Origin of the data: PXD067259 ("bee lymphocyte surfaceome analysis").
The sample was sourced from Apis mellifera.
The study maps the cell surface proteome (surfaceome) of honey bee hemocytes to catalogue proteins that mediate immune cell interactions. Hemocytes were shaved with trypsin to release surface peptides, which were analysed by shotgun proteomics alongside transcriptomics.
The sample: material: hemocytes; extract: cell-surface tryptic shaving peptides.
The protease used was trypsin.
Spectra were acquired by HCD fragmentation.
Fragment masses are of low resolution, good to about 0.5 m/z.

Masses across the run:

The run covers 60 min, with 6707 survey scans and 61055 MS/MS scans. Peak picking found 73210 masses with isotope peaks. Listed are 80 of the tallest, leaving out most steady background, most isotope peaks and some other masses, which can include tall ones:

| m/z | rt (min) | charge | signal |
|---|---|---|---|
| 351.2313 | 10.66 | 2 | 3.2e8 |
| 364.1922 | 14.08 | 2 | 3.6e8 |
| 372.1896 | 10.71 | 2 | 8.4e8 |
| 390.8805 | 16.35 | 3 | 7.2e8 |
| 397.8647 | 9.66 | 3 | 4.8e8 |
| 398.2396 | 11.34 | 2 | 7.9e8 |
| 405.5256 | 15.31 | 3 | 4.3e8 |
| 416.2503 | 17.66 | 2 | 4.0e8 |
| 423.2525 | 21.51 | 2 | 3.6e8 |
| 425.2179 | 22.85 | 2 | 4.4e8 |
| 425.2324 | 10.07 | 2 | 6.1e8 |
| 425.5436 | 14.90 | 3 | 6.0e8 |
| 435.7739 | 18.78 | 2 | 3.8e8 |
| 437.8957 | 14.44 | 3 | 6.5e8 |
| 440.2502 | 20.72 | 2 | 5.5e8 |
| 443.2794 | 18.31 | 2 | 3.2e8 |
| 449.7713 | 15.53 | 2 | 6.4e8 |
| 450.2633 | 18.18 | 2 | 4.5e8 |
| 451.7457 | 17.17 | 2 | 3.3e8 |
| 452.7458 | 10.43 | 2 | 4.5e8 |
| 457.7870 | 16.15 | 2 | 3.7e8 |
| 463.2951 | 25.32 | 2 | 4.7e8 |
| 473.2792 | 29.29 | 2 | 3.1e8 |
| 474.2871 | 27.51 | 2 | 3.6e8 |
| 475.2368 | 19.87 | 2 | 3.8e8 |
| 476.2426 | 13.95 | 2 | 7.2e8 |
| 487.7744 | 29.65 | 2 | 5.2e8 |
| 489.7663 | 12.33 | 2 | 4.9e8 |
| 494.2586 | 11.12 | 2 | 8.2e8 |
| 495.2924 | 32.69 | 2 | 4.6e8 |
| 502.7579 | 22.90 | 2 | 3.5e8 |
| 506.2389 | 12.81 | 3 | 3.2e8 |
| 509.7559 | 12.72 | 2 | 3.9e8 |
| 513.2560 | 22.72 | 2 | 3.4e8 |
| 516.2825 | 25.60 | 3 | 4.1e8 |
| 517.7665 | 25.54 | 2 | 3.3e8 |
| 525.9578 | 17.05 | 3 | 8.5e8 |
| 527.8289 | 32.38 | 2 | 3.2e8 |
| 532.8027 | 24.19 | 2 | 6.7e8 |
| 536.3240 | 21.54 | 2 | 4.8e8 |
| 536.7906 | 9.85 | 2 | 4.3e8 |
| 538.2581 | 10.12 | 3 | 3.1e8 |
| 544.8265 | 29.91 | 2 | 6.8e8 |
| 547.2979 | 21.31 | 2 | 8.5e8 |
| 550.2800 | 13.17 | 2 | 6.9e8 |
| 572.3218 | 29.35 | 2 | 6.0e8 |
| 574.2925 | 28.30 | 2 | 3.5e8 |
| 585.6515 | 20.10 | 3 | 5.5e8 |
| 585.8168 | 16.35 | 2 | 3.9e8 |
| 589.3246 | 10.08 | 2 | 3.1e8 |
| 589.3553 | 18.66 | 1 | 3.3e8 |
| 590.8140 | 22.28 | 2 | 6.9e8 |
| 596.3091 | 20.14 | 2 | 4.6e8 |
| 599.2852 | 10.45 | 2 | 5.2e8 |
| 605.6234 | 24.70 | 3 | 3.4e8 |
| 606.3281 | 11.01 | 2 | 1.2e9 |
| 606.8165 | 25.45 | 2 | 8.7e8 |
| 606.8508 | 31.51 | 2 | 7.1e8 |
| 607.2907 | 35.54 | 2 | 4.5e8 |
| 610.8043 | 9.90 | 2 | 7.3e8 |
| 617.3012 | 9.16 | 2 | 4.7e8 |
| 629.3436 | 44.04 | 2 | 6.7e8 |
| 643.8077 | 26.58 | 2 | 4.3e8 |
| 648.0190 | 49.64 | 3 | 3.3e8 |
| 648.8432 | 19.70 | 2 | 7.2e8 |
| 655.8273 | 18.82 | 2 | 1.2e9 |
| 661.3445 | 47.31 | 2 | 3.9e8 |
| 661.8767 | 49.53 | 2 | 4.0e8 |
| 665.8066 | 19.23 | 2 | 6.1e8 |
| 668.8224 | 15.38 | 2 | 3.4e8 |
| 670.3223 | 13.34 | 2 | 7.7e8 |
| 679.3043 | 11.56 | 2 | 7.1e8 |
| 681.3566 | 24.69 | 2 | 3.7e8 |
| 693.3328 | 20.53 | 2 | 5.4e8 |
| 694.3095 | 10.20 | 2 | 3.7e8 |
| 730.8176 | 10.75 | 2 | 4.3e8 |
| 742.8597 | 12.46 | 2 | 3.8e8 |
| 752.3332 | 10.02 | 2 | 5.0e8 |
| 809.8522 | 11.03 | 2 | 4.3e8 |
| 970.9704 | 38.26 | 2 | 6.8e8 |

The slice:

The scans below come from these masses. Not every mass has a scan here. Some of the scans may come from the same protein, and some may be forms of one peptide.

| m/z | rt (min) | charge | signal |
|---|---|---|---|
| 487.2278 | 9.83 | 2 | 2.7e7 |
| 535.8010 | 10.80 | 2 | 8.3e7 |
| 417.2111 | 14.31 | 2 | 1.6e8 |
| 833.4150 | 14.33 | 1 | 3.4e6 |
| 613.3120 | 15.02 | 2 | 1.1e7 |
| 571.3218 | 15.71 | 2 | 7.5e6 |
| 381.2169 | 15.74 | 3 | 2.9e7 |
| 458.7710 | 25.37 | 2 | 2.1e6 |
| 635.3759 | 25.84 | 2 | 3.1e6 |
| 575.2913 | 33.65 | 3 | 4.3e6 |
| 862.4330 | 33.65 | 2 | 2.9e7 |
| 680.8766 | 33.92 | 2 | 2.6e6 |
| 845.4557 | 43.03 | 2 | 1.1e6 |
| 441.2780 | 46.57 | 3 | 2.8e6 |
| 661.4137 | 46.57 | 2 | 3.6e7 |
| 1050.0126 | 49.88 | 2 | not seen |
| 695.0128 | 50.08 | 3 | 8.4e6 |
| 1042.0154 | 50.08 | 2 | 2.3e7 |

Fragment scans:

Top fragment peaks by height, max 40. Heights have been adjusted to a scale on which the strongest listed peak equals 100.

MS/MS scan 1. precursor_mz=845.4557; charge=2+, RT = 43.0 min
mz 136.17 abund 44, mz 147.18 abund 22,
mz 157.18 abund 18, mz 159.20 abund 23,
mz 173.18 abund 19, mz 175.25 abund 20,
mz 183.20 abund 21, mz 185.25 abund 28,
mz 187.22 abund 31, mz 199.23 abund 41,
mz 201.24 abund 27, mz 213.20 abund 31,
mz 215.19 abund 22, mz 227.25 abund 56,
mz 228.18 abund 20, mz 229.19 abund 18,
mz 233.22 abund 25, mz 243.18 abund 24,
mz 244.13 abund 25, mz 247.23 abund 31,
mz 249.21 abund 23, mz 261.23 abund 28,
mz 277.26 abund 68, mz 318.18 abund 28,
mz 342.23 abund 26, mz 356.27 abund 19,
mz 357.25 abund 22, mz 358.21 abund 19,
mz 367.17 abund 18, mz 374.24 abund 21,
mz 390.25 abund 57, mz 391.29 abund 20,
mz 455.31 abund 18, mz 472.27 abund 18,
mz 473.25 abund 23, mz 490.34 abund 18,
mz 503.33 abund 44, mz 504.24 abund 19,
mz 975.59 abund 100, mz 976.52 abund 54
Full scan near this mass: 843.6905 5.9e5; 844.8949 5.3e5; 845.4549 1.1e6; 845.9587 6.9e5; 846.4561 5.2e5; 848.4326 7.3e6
Fragment ions: 147.18 = y1, 261.23 = y2, 490.34 = y4, 975.59 = y9, 227.25 = b2, 374.24 = b3, 503.33 = b4, 243.18 = y2-H2O, 244.13 = y2-NH3, 472.27 = y4-H2O, 473.25 = y4-NH3, 356.27 = b3-H2O, 357.25 = b3-NH3, 199.23 = a2, 504.24 = b4 M+1, 976.52 = y9 M+1
Candidates:
* LLFELVPGTTEQTNK (secure, 99%)
From: DE-cadherin isoform X1 (LOC410585, A0A7M7LRC9)

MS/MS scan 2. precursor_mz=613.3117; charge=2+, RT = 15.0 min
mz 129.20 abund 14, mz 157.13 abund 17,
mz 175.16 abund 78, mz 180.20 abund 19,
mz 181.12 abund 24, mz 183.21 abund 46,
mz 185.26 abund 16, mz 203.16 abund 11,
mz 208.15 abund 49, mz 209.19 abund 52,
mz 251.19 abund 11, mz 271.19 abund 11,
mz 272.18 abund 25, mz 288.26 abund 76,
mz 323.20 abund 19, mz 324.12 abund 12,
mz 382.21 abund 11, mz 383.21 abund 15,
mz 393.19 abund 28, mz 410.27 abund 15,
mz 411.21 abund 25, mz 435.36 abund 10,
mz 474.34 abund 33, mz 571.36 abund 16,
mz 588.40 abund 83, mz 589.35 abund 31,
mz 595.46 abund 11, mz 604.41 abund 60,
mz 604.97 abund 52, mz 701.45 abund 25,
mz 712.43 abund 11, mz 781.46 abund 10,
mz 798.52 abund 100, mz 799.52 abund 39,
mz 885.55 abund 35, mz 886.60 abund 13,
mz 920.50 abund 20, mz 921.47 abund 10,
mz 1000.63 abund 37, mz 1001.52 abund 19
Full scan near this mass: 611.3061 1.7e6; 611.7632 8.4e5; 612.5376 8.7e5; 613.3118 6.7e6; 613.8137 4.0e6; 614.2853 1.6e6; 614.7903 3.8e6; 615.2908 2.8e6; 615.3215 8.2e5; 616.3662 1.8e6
Fragment ions: 175.16 = y1, 288.26 = y2, 474.34 = y4, 588.40 = y5, 701.45 = y6, 798.52 = y7, 885.55 = y8, 1000.63 = y9, 157.13 = y1-H2O, 271.19 = y2-NH3, 571.36 = y5-NH3, 208.15 = b2-H2O, 209.19 = b2-NH3, 323.20 = b3-H2O, 410.27 = b4-H2O, 411.21 = b4-NH3, 920.50 = b9-H2O, 781.46 = y7-NH3 or a8, 604.41 = precursor-H2O²⁺, 589.35 = y5 M+1, 799.52 = y7 M+1, 886.60 = y8 M+1, 1001.52 = y9 M+1
Candidates:
* QPDSPINGEIR (secure, 99%)
From: Hemocytin isoform X1 (LOC411597, A0A7M7GRN2)

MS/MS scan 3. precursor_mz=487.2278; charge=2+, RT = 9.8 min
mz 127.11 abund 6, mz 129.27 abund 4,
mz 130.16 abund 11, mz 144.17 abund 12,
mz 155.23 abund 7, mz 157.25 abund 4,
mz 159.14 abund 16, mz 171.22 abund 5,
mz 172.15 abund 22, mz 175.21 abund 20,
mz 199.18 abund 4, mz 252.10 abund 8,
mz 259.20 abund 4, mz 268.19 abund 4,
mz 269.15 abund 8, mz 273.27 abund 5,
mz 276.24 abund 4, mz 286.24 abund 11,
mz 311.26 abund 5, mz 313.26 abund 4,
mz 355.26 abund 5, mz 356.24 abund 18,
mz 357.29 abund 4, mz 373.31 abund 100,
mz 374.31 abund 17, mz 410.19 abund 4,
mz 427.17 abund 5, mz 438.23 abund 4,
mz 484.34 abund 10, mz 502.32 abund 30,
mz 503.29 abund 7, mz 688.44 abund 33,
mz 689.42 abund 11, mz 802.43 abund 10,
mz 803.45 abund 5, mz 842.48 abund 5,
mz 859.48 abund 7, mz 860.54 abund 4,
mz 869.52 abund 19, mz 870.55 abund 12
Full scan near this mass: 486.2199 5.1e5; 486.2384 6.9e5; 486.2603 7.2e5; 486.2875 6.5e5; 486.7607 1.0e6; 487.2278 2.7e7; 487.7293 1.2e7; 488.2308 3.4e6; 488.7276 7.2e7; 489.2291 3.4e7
Fragment ions: 175.21 = y1, 276.24 = y2, 373.31 = y3, 502.32 = y4, 688.44 = y5, 802.43 = y6, 859.48 = y7, 172.15 = b2, 286.24 = b3, 157.25 = y1-H2O, 259.20 = y2-NH3, 355.26 = y3-H2O, 356.24 = y3-NH3, 484.34 = y4-H2O, 842.48 = y7-NH3, 155.23 = b2-NH3, 268.19 = b3-H2O, 269.15 = b3-NH3, 144.17 = a2, 159.14 = imm. W, 357.29 = y3-NH3 M+1, 374.31 = y3 M+1, 503.29 = y4 M+1, 689.42 = y5 M+1, 803.45 = y6 M+1, 860.54 = y7 M+1
Candidates:
* NGNWEPTR (secure, 99%)
From: Hemocytin isoform X1 (LOC411597, A0A7M7GRN2)

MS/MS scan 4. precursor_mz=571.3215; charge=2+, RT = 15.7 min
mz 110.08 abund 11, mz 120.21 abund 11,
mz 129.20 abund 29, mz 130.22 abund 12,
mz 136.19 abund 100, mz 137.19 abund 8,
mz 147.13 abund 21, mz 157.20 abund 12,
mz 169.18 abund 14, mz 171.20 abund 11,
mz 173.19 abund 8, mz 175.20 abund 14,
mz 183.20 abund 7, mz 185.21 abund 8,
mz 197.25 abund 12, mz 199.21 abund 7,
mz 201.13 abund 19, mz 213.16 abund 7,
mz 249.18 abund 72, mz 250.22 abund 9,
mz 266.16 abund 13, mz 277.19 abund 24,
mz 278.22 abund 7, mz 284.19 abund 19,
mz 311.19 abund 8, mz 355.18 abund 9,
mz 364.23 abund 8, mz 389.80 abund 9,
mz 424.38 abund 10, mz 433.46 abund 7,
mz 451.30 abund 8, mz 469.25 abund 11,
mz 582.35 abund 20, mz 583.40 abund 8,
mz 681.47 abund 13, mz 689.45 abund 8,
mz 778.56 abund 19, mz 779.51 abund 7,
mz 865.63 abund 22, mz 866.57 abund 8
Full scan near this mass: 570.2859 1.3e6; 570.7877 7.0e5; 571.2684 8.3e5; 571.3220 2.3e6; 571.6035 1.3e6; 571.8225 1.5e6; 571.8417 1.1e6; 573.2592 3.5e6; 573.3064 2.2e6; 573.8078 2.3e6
Fragment ions: 147.13 = y1, 284.19 = y2, 355.18 = y3, 469.25 = y4, 582.35 = y5, 681.47 = y6, 778.56 = y7, 389.80 = y7²⁺, 865.63 = y8, 277.19 = b2, 364.23 = b3, 129.20 = y1-H2O, 266.16 = y2-H2O, 451.30 = y4-H2O, 424.38 = y8-H2O²⁺, 249.18 = a2, 110.08 = imm. H, 583.40 = y5 M+1, 779.51 = y7 M+1, 866.57 = y8 M+1
Candidates:
* YLSPVLNAHK (secure, 99%)
From: Hemocytin isoform X1 (LOC411597, A0A7M7GRN2)

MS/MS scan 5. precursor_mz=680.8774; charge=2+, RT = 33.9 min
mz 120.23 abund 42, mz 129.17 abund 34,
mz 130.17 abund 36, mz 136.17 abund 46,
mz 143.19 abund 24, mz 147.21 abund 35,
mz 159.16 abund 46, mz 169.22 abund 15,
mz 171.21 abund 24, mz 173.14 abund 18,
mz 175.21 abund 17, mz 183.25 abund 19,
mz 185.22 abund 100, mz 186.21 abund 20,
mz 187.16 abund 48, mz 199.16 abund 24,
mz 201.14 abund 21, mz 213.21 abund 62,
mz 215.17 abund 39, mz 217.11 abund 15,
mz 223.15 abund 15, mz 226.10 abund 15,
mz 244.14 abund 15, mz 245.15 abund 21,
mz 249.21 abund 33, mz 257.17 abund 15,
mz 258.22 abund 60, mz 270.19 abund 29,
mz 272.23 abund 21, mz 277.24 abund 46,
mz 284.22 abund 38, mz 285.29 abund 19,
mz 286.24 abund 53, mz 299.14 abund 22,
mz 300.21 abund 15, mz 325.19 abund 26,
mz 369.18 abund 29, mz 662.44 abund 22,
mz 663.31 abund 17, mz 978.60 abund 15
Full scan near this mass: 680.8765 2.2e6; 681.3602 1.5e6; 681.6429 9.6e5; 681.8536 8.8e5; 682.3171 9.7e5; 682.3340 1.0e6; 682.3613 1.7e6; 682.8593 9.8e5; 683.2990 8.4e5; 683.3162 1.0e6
Fragment ions: 147.21 = y1, 662.44 = y6, 978.60 = y9, 213.21 = b2, 284.22 = b3, 129.17 = y1-H2O, 185.22 = a2, 120.23 = imm. F
Candidates:
* VIAVDNSPSALFK (probable, 90%)
From: DE-cadherin isoform X1 (LOC410585, A0A7M7LRC9)

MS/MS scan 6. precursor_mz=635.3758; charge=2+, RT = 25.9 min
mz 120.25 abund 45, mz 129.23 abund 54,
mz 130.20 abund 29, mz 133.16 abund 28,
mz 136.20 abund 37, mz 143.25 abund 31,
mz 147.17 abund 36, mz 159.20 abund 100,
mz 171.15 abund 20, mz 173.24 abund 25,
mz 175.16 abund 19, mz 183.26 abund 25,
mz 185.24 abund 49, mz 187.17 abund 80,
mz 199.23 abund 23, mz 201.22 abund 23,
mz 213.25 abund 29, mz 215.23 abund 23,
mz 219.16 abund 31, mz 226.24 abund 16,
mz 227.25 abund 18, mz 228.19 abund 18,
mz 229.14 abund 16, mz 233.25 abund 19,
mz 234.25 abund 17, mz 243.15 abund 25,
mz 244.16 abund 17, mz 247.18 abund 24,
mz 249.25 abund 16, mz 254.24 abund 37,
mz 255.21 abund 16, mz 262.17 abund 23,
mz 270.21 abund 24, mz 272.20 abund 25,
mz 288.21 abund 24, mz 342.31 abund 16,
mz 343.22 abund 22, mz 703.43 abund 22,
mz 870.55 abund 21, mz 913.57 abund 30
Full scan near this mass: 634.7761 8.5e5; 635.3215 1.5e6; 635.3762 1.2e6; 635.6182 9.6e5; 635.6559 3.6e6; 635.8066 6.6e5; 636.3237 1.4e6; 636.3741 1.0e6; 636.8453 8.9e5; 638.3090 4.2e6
Fragment ions: no assignments
Candidates: no peptide assigned

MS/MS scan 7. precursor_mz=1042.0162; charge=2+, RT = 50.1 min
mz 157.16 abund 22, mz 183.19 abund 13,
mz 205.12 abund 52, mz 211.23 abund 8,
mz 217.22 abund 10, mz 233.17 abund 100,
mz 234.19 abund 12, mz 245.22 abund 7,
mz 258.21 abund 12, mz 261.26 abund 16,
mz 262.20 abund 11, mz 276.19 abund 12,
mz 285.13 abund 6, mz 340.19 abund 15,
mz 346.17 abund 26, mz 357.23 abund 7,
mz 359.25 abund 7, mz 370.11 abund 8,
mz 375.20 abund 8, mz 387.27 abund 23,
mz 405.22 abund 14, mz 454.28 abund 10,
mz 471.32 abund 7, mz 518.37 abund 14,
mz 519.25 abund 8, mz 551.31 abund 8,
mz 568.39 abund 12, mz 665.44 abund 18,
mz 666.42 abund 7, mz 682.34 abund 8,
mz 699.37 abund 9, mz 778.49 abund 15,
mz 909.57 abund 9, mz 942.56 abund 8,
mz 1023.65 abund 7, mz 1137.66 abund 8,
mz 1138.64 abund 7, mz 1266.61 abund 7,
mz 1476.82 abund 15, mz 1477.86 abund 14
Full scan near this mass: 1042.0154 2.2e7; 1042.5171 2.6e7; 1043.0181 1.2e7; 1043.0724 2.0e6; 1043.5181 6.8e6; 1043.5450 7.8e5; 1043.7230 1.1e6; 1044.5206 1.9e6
Fragment ions: 276.19 = y2, 405.22 = y3, 518.37 = y4, 665.44 = y5, 778.49 = y6, 909.57 = y7, 1023.65 = y8, 1137.66 = y9, 1266.61 = y10, 1476.82 = y12, 233.17 = b2, 346.17 = b3, 258.21 = y2-H2O, 387.27 = y3-H2O, 205.12 = a2, 666.42 = y5 M+1, 1138.64 = y9 M+1, 1477.86 = y12 M+1
Candidates:
* TMIFNPLENNMLFIEEK (secure, 99%)
From: Hemocytin isoform X1 (LOC411597, A0A7M7GRN2)

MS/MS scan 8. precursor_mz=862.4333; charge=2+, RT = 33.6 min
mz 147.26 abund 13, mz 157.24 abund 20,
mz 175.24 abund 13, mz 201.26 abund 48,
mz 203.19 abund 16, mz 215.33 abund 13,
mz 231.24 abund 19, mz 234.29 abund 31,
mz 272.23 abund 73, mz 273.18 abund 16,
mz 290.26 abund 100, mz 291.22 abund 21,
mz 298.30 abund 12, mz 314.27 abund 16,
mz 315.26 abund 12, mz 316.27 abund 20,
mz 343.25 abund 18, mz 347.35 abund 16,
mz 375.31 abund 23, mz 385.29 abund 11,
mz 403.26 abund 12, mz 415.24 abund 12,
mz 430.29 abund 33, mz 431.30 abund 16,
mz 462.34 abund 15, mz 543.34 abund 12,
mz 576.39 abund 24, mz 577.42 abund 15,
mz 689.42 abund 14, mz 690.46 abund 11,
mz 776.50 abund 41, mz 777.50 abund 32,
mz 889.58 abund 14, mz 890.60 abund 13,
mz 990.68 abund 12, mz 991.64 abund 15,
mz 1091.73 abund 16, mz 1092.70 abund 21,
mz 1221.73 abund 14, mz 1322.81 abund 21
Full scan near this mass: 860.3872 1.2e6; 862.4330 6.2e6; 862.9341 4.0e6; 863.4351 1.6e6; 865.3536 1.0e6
Fragment ions: 147.26 = y1, 234.29 = y2, 347.35 = y3, 462.34 = y4, 576.39 = y5, 689.42 = y6, 776.50 = y7, 889.58 = y8, 990.68 = y9, 1091.73 = y10, 175.24 = b2, 290.26 = b3, 403.26 = b4, 157.24 = b2-H2O, 272.23 = b3-H2O, 385.29 = b4-H2O, 375.31 = a4
Candidates:
* SSDITETTISLNDISK (secure, 99%)
From: Hemocytin isoform X1 (LOC411597, A0A7M7GRN2)

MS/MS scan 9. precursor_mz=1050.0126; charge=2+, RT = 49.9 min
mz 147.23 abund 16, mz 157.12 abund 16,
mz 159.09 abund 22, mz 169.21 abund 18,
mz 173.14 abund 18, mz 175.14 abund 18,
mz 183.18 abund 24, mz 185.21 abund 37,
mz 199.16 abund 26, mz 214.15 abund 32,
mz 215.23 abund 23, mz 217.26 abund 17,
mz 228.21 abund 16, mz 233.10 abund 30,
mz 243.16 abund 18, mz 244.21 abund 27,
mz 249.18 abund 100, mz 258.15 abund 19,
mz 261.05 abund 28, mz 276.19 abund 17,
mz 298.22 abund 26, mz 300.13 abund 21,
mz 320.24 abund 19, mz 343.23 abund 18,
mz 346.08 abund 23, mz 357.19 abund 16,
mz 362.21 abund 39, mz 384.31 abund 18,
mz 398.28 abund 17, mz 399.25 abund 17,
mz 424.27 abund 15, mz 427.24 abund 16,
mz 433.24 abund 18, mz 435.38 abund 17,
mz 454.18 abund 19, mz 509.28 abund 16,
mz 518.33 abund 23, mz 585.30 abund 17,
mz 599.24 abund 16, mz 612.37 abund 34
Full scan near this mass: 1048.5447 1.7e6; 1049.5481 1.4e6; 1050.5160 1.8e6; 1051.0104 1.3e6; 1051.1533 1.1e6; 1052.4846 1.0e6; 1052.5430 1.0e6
Compared with scan 7, the neutral mass is about 15.99 Da heavier. The peaks in common include that scan's y2 and y4. Shifted by that mass: scan 7's b2 to 249.18, b3 to 362.21.
Fragment ions: 147.23 = y1, 276.19 = y2, 518.33 = y4, 249.18 = b2, 362.21 = b3, 509.28 = b4, 258.15 = y2-H2O
Candidates:
* TM(ox)IFNPLENNMLFIEEK (uncertain, 55%)
* TMIFNPLENNM(ox)LFIEEK (outside chance, 15%)
These differ only in where the modification sits.
From: Hemocytin isoform X1 (LOC411597, A0A7M7GRN2), if the peptide is right

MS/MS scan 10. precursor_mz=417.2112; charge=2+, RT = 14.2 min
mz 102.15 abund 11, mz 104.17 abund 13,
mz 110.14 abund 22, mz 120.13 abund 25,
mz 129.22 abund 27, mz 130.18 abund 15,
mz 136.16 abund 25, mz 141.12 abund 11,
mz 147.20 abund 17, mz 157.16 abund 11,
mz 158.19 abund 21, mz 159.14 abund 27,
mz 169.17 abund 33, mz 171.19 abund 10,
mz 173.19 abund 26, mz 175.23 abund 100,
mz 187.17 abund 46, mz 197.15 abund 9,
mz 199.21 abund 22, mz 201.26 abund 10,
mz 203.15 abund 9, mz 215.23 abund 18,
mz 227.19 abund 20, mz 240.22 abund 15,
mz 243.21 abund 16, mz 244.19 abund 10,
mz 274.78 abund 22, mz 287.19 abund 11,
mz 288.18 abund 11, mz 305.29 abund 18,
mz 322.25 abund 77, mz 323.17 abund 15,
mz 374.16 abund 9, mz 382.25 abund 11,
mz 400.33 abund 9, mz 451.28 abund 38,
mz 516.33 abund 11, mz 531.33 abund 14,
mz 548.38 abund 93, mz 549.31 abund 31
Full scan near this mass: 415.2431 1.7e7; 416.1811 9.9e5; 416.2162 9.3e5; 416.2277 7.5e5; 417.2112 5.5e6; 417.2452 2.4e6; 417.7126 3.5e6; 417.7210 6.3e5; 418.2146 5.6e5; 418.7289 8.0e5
Fragment ions: 175.23 = y1, 322.25 = y2, 451.28 = y3, 548.38 = y4, 274.78 = y4²⁺, 187.17 = b2, 157.16 = y1-H2O, 158.19 = y1-NH3, 531.33 = y4-NH3, 169.17 = b2-H2O, 102.15 = a1, 159.14 = a2, 120.13 = imm. F, 549.31 = y4 M+1
Candidates:
* EGVPEFR (secure, 99%)
From: Hemocytin isoform X1 (LOC411597, A0A7M7GRN2)

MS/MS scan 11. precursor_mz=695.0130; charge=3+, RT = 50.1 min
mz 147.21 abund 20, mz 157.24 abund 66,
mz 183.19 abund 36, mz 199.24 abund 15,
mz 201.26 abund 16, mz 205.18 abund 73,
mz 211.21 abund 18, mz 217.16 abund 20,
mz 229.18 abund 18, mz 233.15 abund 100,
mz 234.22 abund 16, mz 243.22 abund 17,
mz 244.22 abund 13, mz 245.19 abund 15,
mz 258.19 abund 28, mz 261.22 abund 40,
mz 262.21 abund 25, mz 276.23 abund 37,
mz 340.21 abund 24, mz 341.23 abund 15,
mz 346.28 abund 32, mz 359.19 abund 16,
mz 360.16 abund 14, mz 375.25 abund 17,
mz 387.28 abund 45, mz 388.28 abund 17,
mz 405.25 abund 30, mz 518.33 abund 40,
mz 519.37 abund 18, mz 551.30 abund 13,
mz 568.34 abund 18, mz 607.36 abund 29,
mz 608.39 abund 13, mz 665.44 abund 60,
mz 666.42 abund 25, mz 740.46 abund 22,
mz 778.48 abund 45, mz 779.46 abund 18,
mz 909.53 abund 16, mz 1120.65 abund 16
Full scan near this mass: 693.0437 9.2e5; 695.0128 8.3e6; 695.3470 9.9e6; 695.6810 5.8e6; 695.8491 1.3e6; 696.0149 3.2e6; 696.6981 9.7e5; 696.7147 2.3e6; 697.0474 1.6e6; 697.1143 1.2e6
Same neutral mass as scan 7, at another charge and at about the same time. Recurring here: scan 7's b2, b3, y2, y3, y4, y5, y6 and y7.
Fragment ions: 147.21 = y1, 276.23 = y2, 405.25 = y3, 518.33 = y4, 665.44 = y5, 778.48 = y6, 909.53 = y7, 233.15 = b2, 346.28 = b3, 607.36 = b5, 258.19 = y2-H2O, 387.28 = y3-H2O, 205.18 = a2, 519.37 = y4 M+1, 608.39 = b5 M+1, 666.42 = y5 M+1, 779.46 = y6 M+1
Candidates:
* TMIFNPLENNMLFIEEK (secure, 99%)
From: Hemocytin isoform X1 (LOC411597, A0A7M7GRN2)

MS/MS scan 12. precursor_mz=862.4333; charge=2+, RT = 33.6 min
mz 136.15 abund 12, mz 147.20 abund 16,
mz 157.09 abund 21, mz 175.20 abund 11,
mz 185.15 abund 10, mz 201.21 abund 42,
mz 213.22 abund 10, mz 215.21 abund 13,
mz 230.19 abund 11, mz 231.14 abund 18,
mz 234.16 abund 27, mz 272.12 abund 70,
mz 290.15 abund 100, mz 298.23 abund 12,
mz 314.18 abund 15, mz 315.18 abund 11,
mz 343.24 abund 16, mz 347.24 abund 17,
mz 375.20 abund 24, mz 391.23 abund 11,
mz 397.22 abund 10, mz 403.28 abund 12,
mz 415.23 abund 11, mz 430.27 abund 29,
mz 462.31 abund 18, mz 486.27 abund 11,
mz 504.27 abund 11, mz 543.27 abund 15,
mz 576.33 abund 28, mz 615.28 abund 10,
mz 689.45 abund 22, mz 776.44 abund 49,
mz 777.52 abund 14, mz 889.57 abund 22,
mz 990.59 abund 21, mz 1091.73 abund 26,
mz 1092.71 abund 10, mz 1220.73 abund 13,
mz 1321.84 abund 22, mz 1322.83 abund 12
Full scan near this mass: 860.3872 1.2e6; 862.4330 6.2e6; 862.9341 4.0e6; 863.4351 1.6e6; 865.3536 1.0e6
The same precursor as scan 8 and at about the same time. The peaks in common include that scan's y3, y4, y5, y6, y7, y8, y9 and y10.
Fragment ions: 147.20 = y1, 234.16 = y2, 347.24 = y3, 462.31 = y4, 576.33 = y5, 689.45 = y6, 776.44 = y7, 889.57 = y8, 990.59 = y9, 1091.73 = y10, 1220.73 = y11, 1321.84 = y12, 175.20 = b2, 290.15 = b3, 403.28 = b4, 504.27 = b5, 157.09 = b2-H2O, 272.12 = b3-H2O, 486.27 = b5-H2O, 615.28 = b6-H2O, 375.20 = a4, 777.52 = y7 M+1, 1092.71 = y10 M+1, 1322.83 = y12 M+1
Candidates:
* SSDITETTISLNDISK (secure, 99%)
From: Hemocytin isoform X1 (LOC411597, A0A7M7GRN2)

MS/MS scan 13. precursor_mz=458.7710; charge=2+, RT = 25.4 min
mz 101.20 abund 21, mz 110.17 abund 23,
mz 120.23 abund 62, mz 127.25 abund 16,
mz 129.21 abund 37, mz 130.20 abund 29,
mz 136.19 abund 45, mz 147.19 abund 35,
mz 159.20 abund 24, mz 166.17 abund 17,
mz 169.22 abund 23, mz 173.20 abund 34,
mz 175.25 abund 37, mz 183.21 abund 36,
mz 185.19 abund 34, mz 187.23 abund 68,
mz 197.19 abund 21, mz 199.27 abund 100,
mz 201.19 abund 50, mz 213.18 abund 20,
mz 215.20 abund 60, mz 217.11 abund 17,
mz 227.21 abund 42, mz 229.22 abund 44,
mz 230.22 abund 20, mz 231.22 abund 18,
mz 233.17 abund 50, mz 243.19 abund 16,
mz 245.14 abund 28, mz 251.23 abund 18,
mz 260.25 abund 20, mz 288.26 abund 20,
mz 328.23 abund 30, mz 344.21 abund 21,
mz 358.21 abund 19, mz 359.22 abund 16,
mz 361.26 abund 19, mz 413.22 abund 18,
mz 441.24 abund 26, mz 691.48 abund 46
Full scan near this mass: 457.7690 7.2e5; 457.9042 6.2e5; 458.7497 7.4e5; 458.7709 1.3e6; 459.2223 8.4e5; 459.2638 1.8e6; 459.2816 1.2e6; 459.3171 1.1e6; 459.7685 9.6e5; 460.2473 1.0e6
Fragment ions: 147.19 = y1, 260.25 = y2, 201.19 = b2, 243.19 = y2-NH3, 183.21 = b2-H2O, 173.20 = a2
Candidates:
* VTLDEVIK (secure, 99%)
From: V-type proton ATPase subunit D 1 (411295, A0A7M7R4Z9)

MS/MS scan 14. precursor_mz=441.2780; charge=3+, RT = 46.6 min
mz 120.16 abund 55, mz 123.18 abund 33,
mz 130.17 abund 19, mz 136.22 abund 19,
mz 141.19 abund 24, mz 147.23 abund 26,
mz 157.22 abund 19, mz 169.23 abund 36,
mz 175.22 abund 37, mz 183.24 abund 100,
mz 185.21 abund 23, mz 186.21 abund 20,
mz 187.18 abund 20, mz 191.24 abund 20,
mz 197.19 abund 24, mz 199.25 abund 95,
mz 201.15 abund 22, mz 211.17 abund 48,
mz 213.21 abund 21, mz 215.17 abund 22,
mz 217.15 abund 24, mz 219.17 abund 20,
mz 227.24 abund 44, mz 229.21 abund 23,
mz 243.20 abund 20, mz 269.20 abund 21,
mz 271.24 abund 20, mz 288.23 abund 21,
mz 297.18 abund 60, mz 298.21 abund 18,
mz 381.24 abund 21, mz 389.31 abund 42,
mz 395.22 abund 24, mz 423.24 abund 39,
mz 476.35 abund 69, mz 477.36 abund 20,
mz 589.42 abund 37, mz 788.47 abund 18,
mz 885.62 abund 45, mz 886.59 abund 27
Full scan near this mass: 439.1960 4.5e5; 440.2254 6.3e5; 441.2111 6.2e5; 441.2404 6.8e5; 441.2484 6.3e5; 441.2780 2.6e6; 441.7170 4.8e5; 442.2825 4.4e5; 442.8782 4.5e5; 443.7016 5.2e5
Fragment ions: 175.22 = y1, 288.23 = y2, 389.31 = y3, 476.35 = y4, 589.42 = y5, 788.47 = y7, 395.22 = y7²⁺, 885.62 = y8, 227.24 = b2, 219.17 = b4²⁺, 157.22 = y1-H2O, 271.24 = y2-NH3, 199.25 = a2, 477.36 = y4 M+1, 886.59 = y8 M+1
Candidates:
* LLPIPAQLSTLR (secure, 99%)
From: Hemocytin isoform X1 (LOC411597, A0A7M7GRN2)

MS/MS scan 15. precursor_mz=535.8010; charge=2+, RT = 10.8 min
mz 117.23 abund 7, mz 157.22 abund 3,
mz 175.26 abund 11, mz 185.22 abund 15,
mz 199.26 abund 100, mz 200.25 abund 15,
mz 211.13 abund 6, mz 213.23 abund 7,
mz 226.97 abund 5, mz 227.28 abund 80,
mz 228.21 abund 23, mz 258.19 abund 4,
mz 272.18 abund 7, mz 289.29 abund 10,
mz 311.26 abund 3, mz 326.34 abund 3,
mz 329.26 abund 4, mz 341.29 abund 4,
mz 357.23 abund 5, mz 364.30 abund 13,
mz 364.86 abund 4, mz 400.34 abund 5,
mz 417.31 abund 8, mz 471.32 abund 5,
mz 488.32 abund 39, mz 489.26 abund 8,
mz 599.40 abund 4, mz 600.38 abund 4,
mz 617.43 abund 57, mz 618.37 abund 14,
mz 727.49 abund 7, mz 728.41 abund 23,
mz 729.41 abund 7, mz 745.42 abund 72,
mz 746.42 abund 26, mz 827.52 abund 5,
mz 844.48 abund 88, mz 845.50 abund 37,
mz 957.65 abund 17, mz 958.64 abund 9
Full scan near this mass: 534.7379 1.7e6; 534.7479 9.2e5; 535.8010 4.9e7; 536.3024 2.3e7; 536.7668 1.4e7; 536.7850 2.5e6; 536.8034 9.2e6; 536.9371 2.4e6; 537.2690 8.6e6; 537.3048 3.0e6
Fragment ions: 175.26 = y1, 289.29 = y2, 417.31 = y3, 488.32 = y4, 617.43 = y5, 745.42 = y6, 844.48 = y7, 957.65 = y8, 227.28 = b2, 326.34 = b3, 157.22 = y1-H2O, 272.18 = y2-NH3, 400.34 = y3-NH3, 471.32 = y4-NH3, 599.40 = y5-H2O, 600.38 = y5-NH3, 727.49 = y6-H2O, 728.41 = y6-NH3, 364.30 = y6-H2O²⁺, 827.52 = y7-NH3, 199.26 = a2, 489.26 = y4 M+1, 618.37 = y5 M+1, 729.41 = y6-NH3 M+1, 746.42 = y6 M+1, 845.50 = y7 M+1, 958.64 = y8 M+1
Candidates:
* ILVQEAQNR (secure, 99%)
From: Hemocytin isoform X1 (LOC411597, A0A7M7GRN2)

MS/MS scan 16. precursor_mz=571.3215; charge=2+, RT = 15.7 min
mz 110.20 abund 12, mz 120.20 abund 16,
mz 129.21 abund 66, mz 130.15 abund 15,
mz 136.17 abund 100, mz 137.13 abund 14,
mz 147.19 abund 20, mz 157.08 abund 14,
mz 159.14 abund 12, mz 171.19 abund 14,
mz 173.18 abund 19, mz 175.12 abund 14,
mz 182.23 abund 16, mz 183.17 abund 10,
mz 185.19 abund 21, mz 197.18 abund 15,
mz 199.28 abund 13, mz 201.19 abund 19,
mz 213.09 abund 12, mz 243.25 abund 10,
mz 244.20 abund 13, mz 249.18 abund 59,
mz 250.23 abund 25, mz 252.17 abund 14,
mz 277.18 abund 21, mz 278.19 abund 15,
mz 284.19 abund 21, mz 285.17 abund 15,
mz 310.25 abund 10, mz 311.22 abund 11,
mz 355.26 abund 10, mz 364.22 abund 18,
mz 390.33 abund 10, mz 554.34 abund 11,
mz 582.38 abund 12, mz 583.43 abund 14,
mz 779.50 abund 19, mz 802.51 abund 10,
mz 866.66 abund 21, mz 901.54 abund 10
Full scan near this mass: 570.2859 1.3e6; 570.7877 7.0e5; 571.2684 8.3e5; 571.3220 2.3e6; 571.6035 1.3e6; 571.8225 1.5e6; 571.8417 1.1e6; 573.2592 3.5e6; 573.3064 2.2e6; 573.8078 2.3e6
Same precursor as scan 4 and at about the same time. The peaks in common include that scan's b2, b3, y1, y2, y3 and y5.
Fragment ions: 147.19 = y1, 284.19 = y2, 355.26 = y3, 582.38 = y5, 277.18 = b2, 364.22 = b3, 129.21 = y1-H2O, 249.18 = a2, 110.20 = imm. H
Candidates:
* YLSPVLNAHK (secure, 99%)
From: Hemocytin isoform X1 (LOC411597, A0A7M7GRN2)

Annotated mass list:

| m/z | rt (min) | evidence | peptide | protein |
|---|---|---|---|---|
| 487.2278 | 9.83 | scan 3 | NGNWEPTR | Hemocytin isoform X1 (A0A7M7GRN2) |
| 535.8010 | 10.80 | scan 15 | ILVQEAQNR | Hemocytin isoform X1 (A0A7M7GRN2) |
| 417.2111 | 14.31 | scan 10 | EGVPEFR | Hemocytin isoform X1 (A0A7M7GRN2) |
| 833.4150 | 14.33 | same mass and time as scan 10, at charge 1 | EGVPEFR | Hemocytin isoform X1 (A0A7M7GRN2) |
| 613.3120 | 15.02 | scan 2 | QPDSPINGEIR | Hemocytin isoform X1 (A0A7M7GRN2) |
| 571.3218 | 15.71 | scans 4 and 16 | YLSPVLNAHK | Hemocytin isoform X1 (A0A7M7GRN2) |
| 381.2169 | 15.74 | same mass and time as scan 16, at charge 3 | YLSPVLNAHK | Hemocytin isoform X1 (A0A7M7GRN2) |
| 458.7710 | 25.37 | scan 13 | VTLDEVIK | V-type proton ATPase subunit D 1 (A0A7M7R4Z9) |
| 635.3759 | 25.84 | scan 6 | unknown | - |
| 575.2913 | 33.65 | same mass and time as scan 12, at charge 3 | SSDITETTISLNDISK | Hemocytin isoform X1 (A0A7M7GRN2) |
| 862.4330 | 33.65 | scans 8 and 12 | SSDITETTISLNDISK | Hemocytin isoform X1 (A0A7M7GRN2) |
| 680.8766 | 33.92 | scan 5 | VIAVDNSPSALFK | DE-cadherin isoform X1 (A0A7M7LRC9) |
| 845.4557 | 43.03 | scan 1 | LLFELVPGTTEQTNK | DE-cadherin isoform X1 (A0A7M7LRC9) |
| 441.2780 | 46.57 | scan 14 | LLPIPAQLSTLR | Hemocytin isoform X1 (A0A7M7GRN2) |
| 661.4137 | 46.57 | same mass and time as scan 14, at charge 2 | LLPIPAQLSTLR | Hemocytin isoform X1 (A0A7M7GRN2) |
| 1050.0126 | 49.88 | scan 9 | TM(ox)IFNPLENNMLFIEEK (uncertain) | Hemocytin isoform X1 (A0A7M7GRN2), if the peptide is right |
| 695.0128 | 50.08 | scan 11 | TMIFNPLENNMLFIEEK | Hemocytin isoform X1 (A0A7M7GRN2) |
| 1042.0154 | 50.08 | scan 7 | TMIFNPLENNMLFIEEK | Hemocytin isoform X1 (A0A7M7GRN2) |

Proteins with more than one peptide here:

- Scans 1 and 5: 2 peptides of DE-cadherin isoform X1 (LOC410585, A0A7M7LRC9). These scans cover residues 329-343 and 477-489 of its 1499 residues.
- Scans 2, 3, 4, 7, 8, 10, 11, 12, 14, 15 and 16: 8 peptides of Hemocytin isoform X1 (LOC411597, A0A7M7GRN2). These scans cover residues 28-43, 68-78, 165-174, 204-211, 378-394, 426-434, 471-477 and 482-493 of its 3923 residues. Scan 9 may belong here too.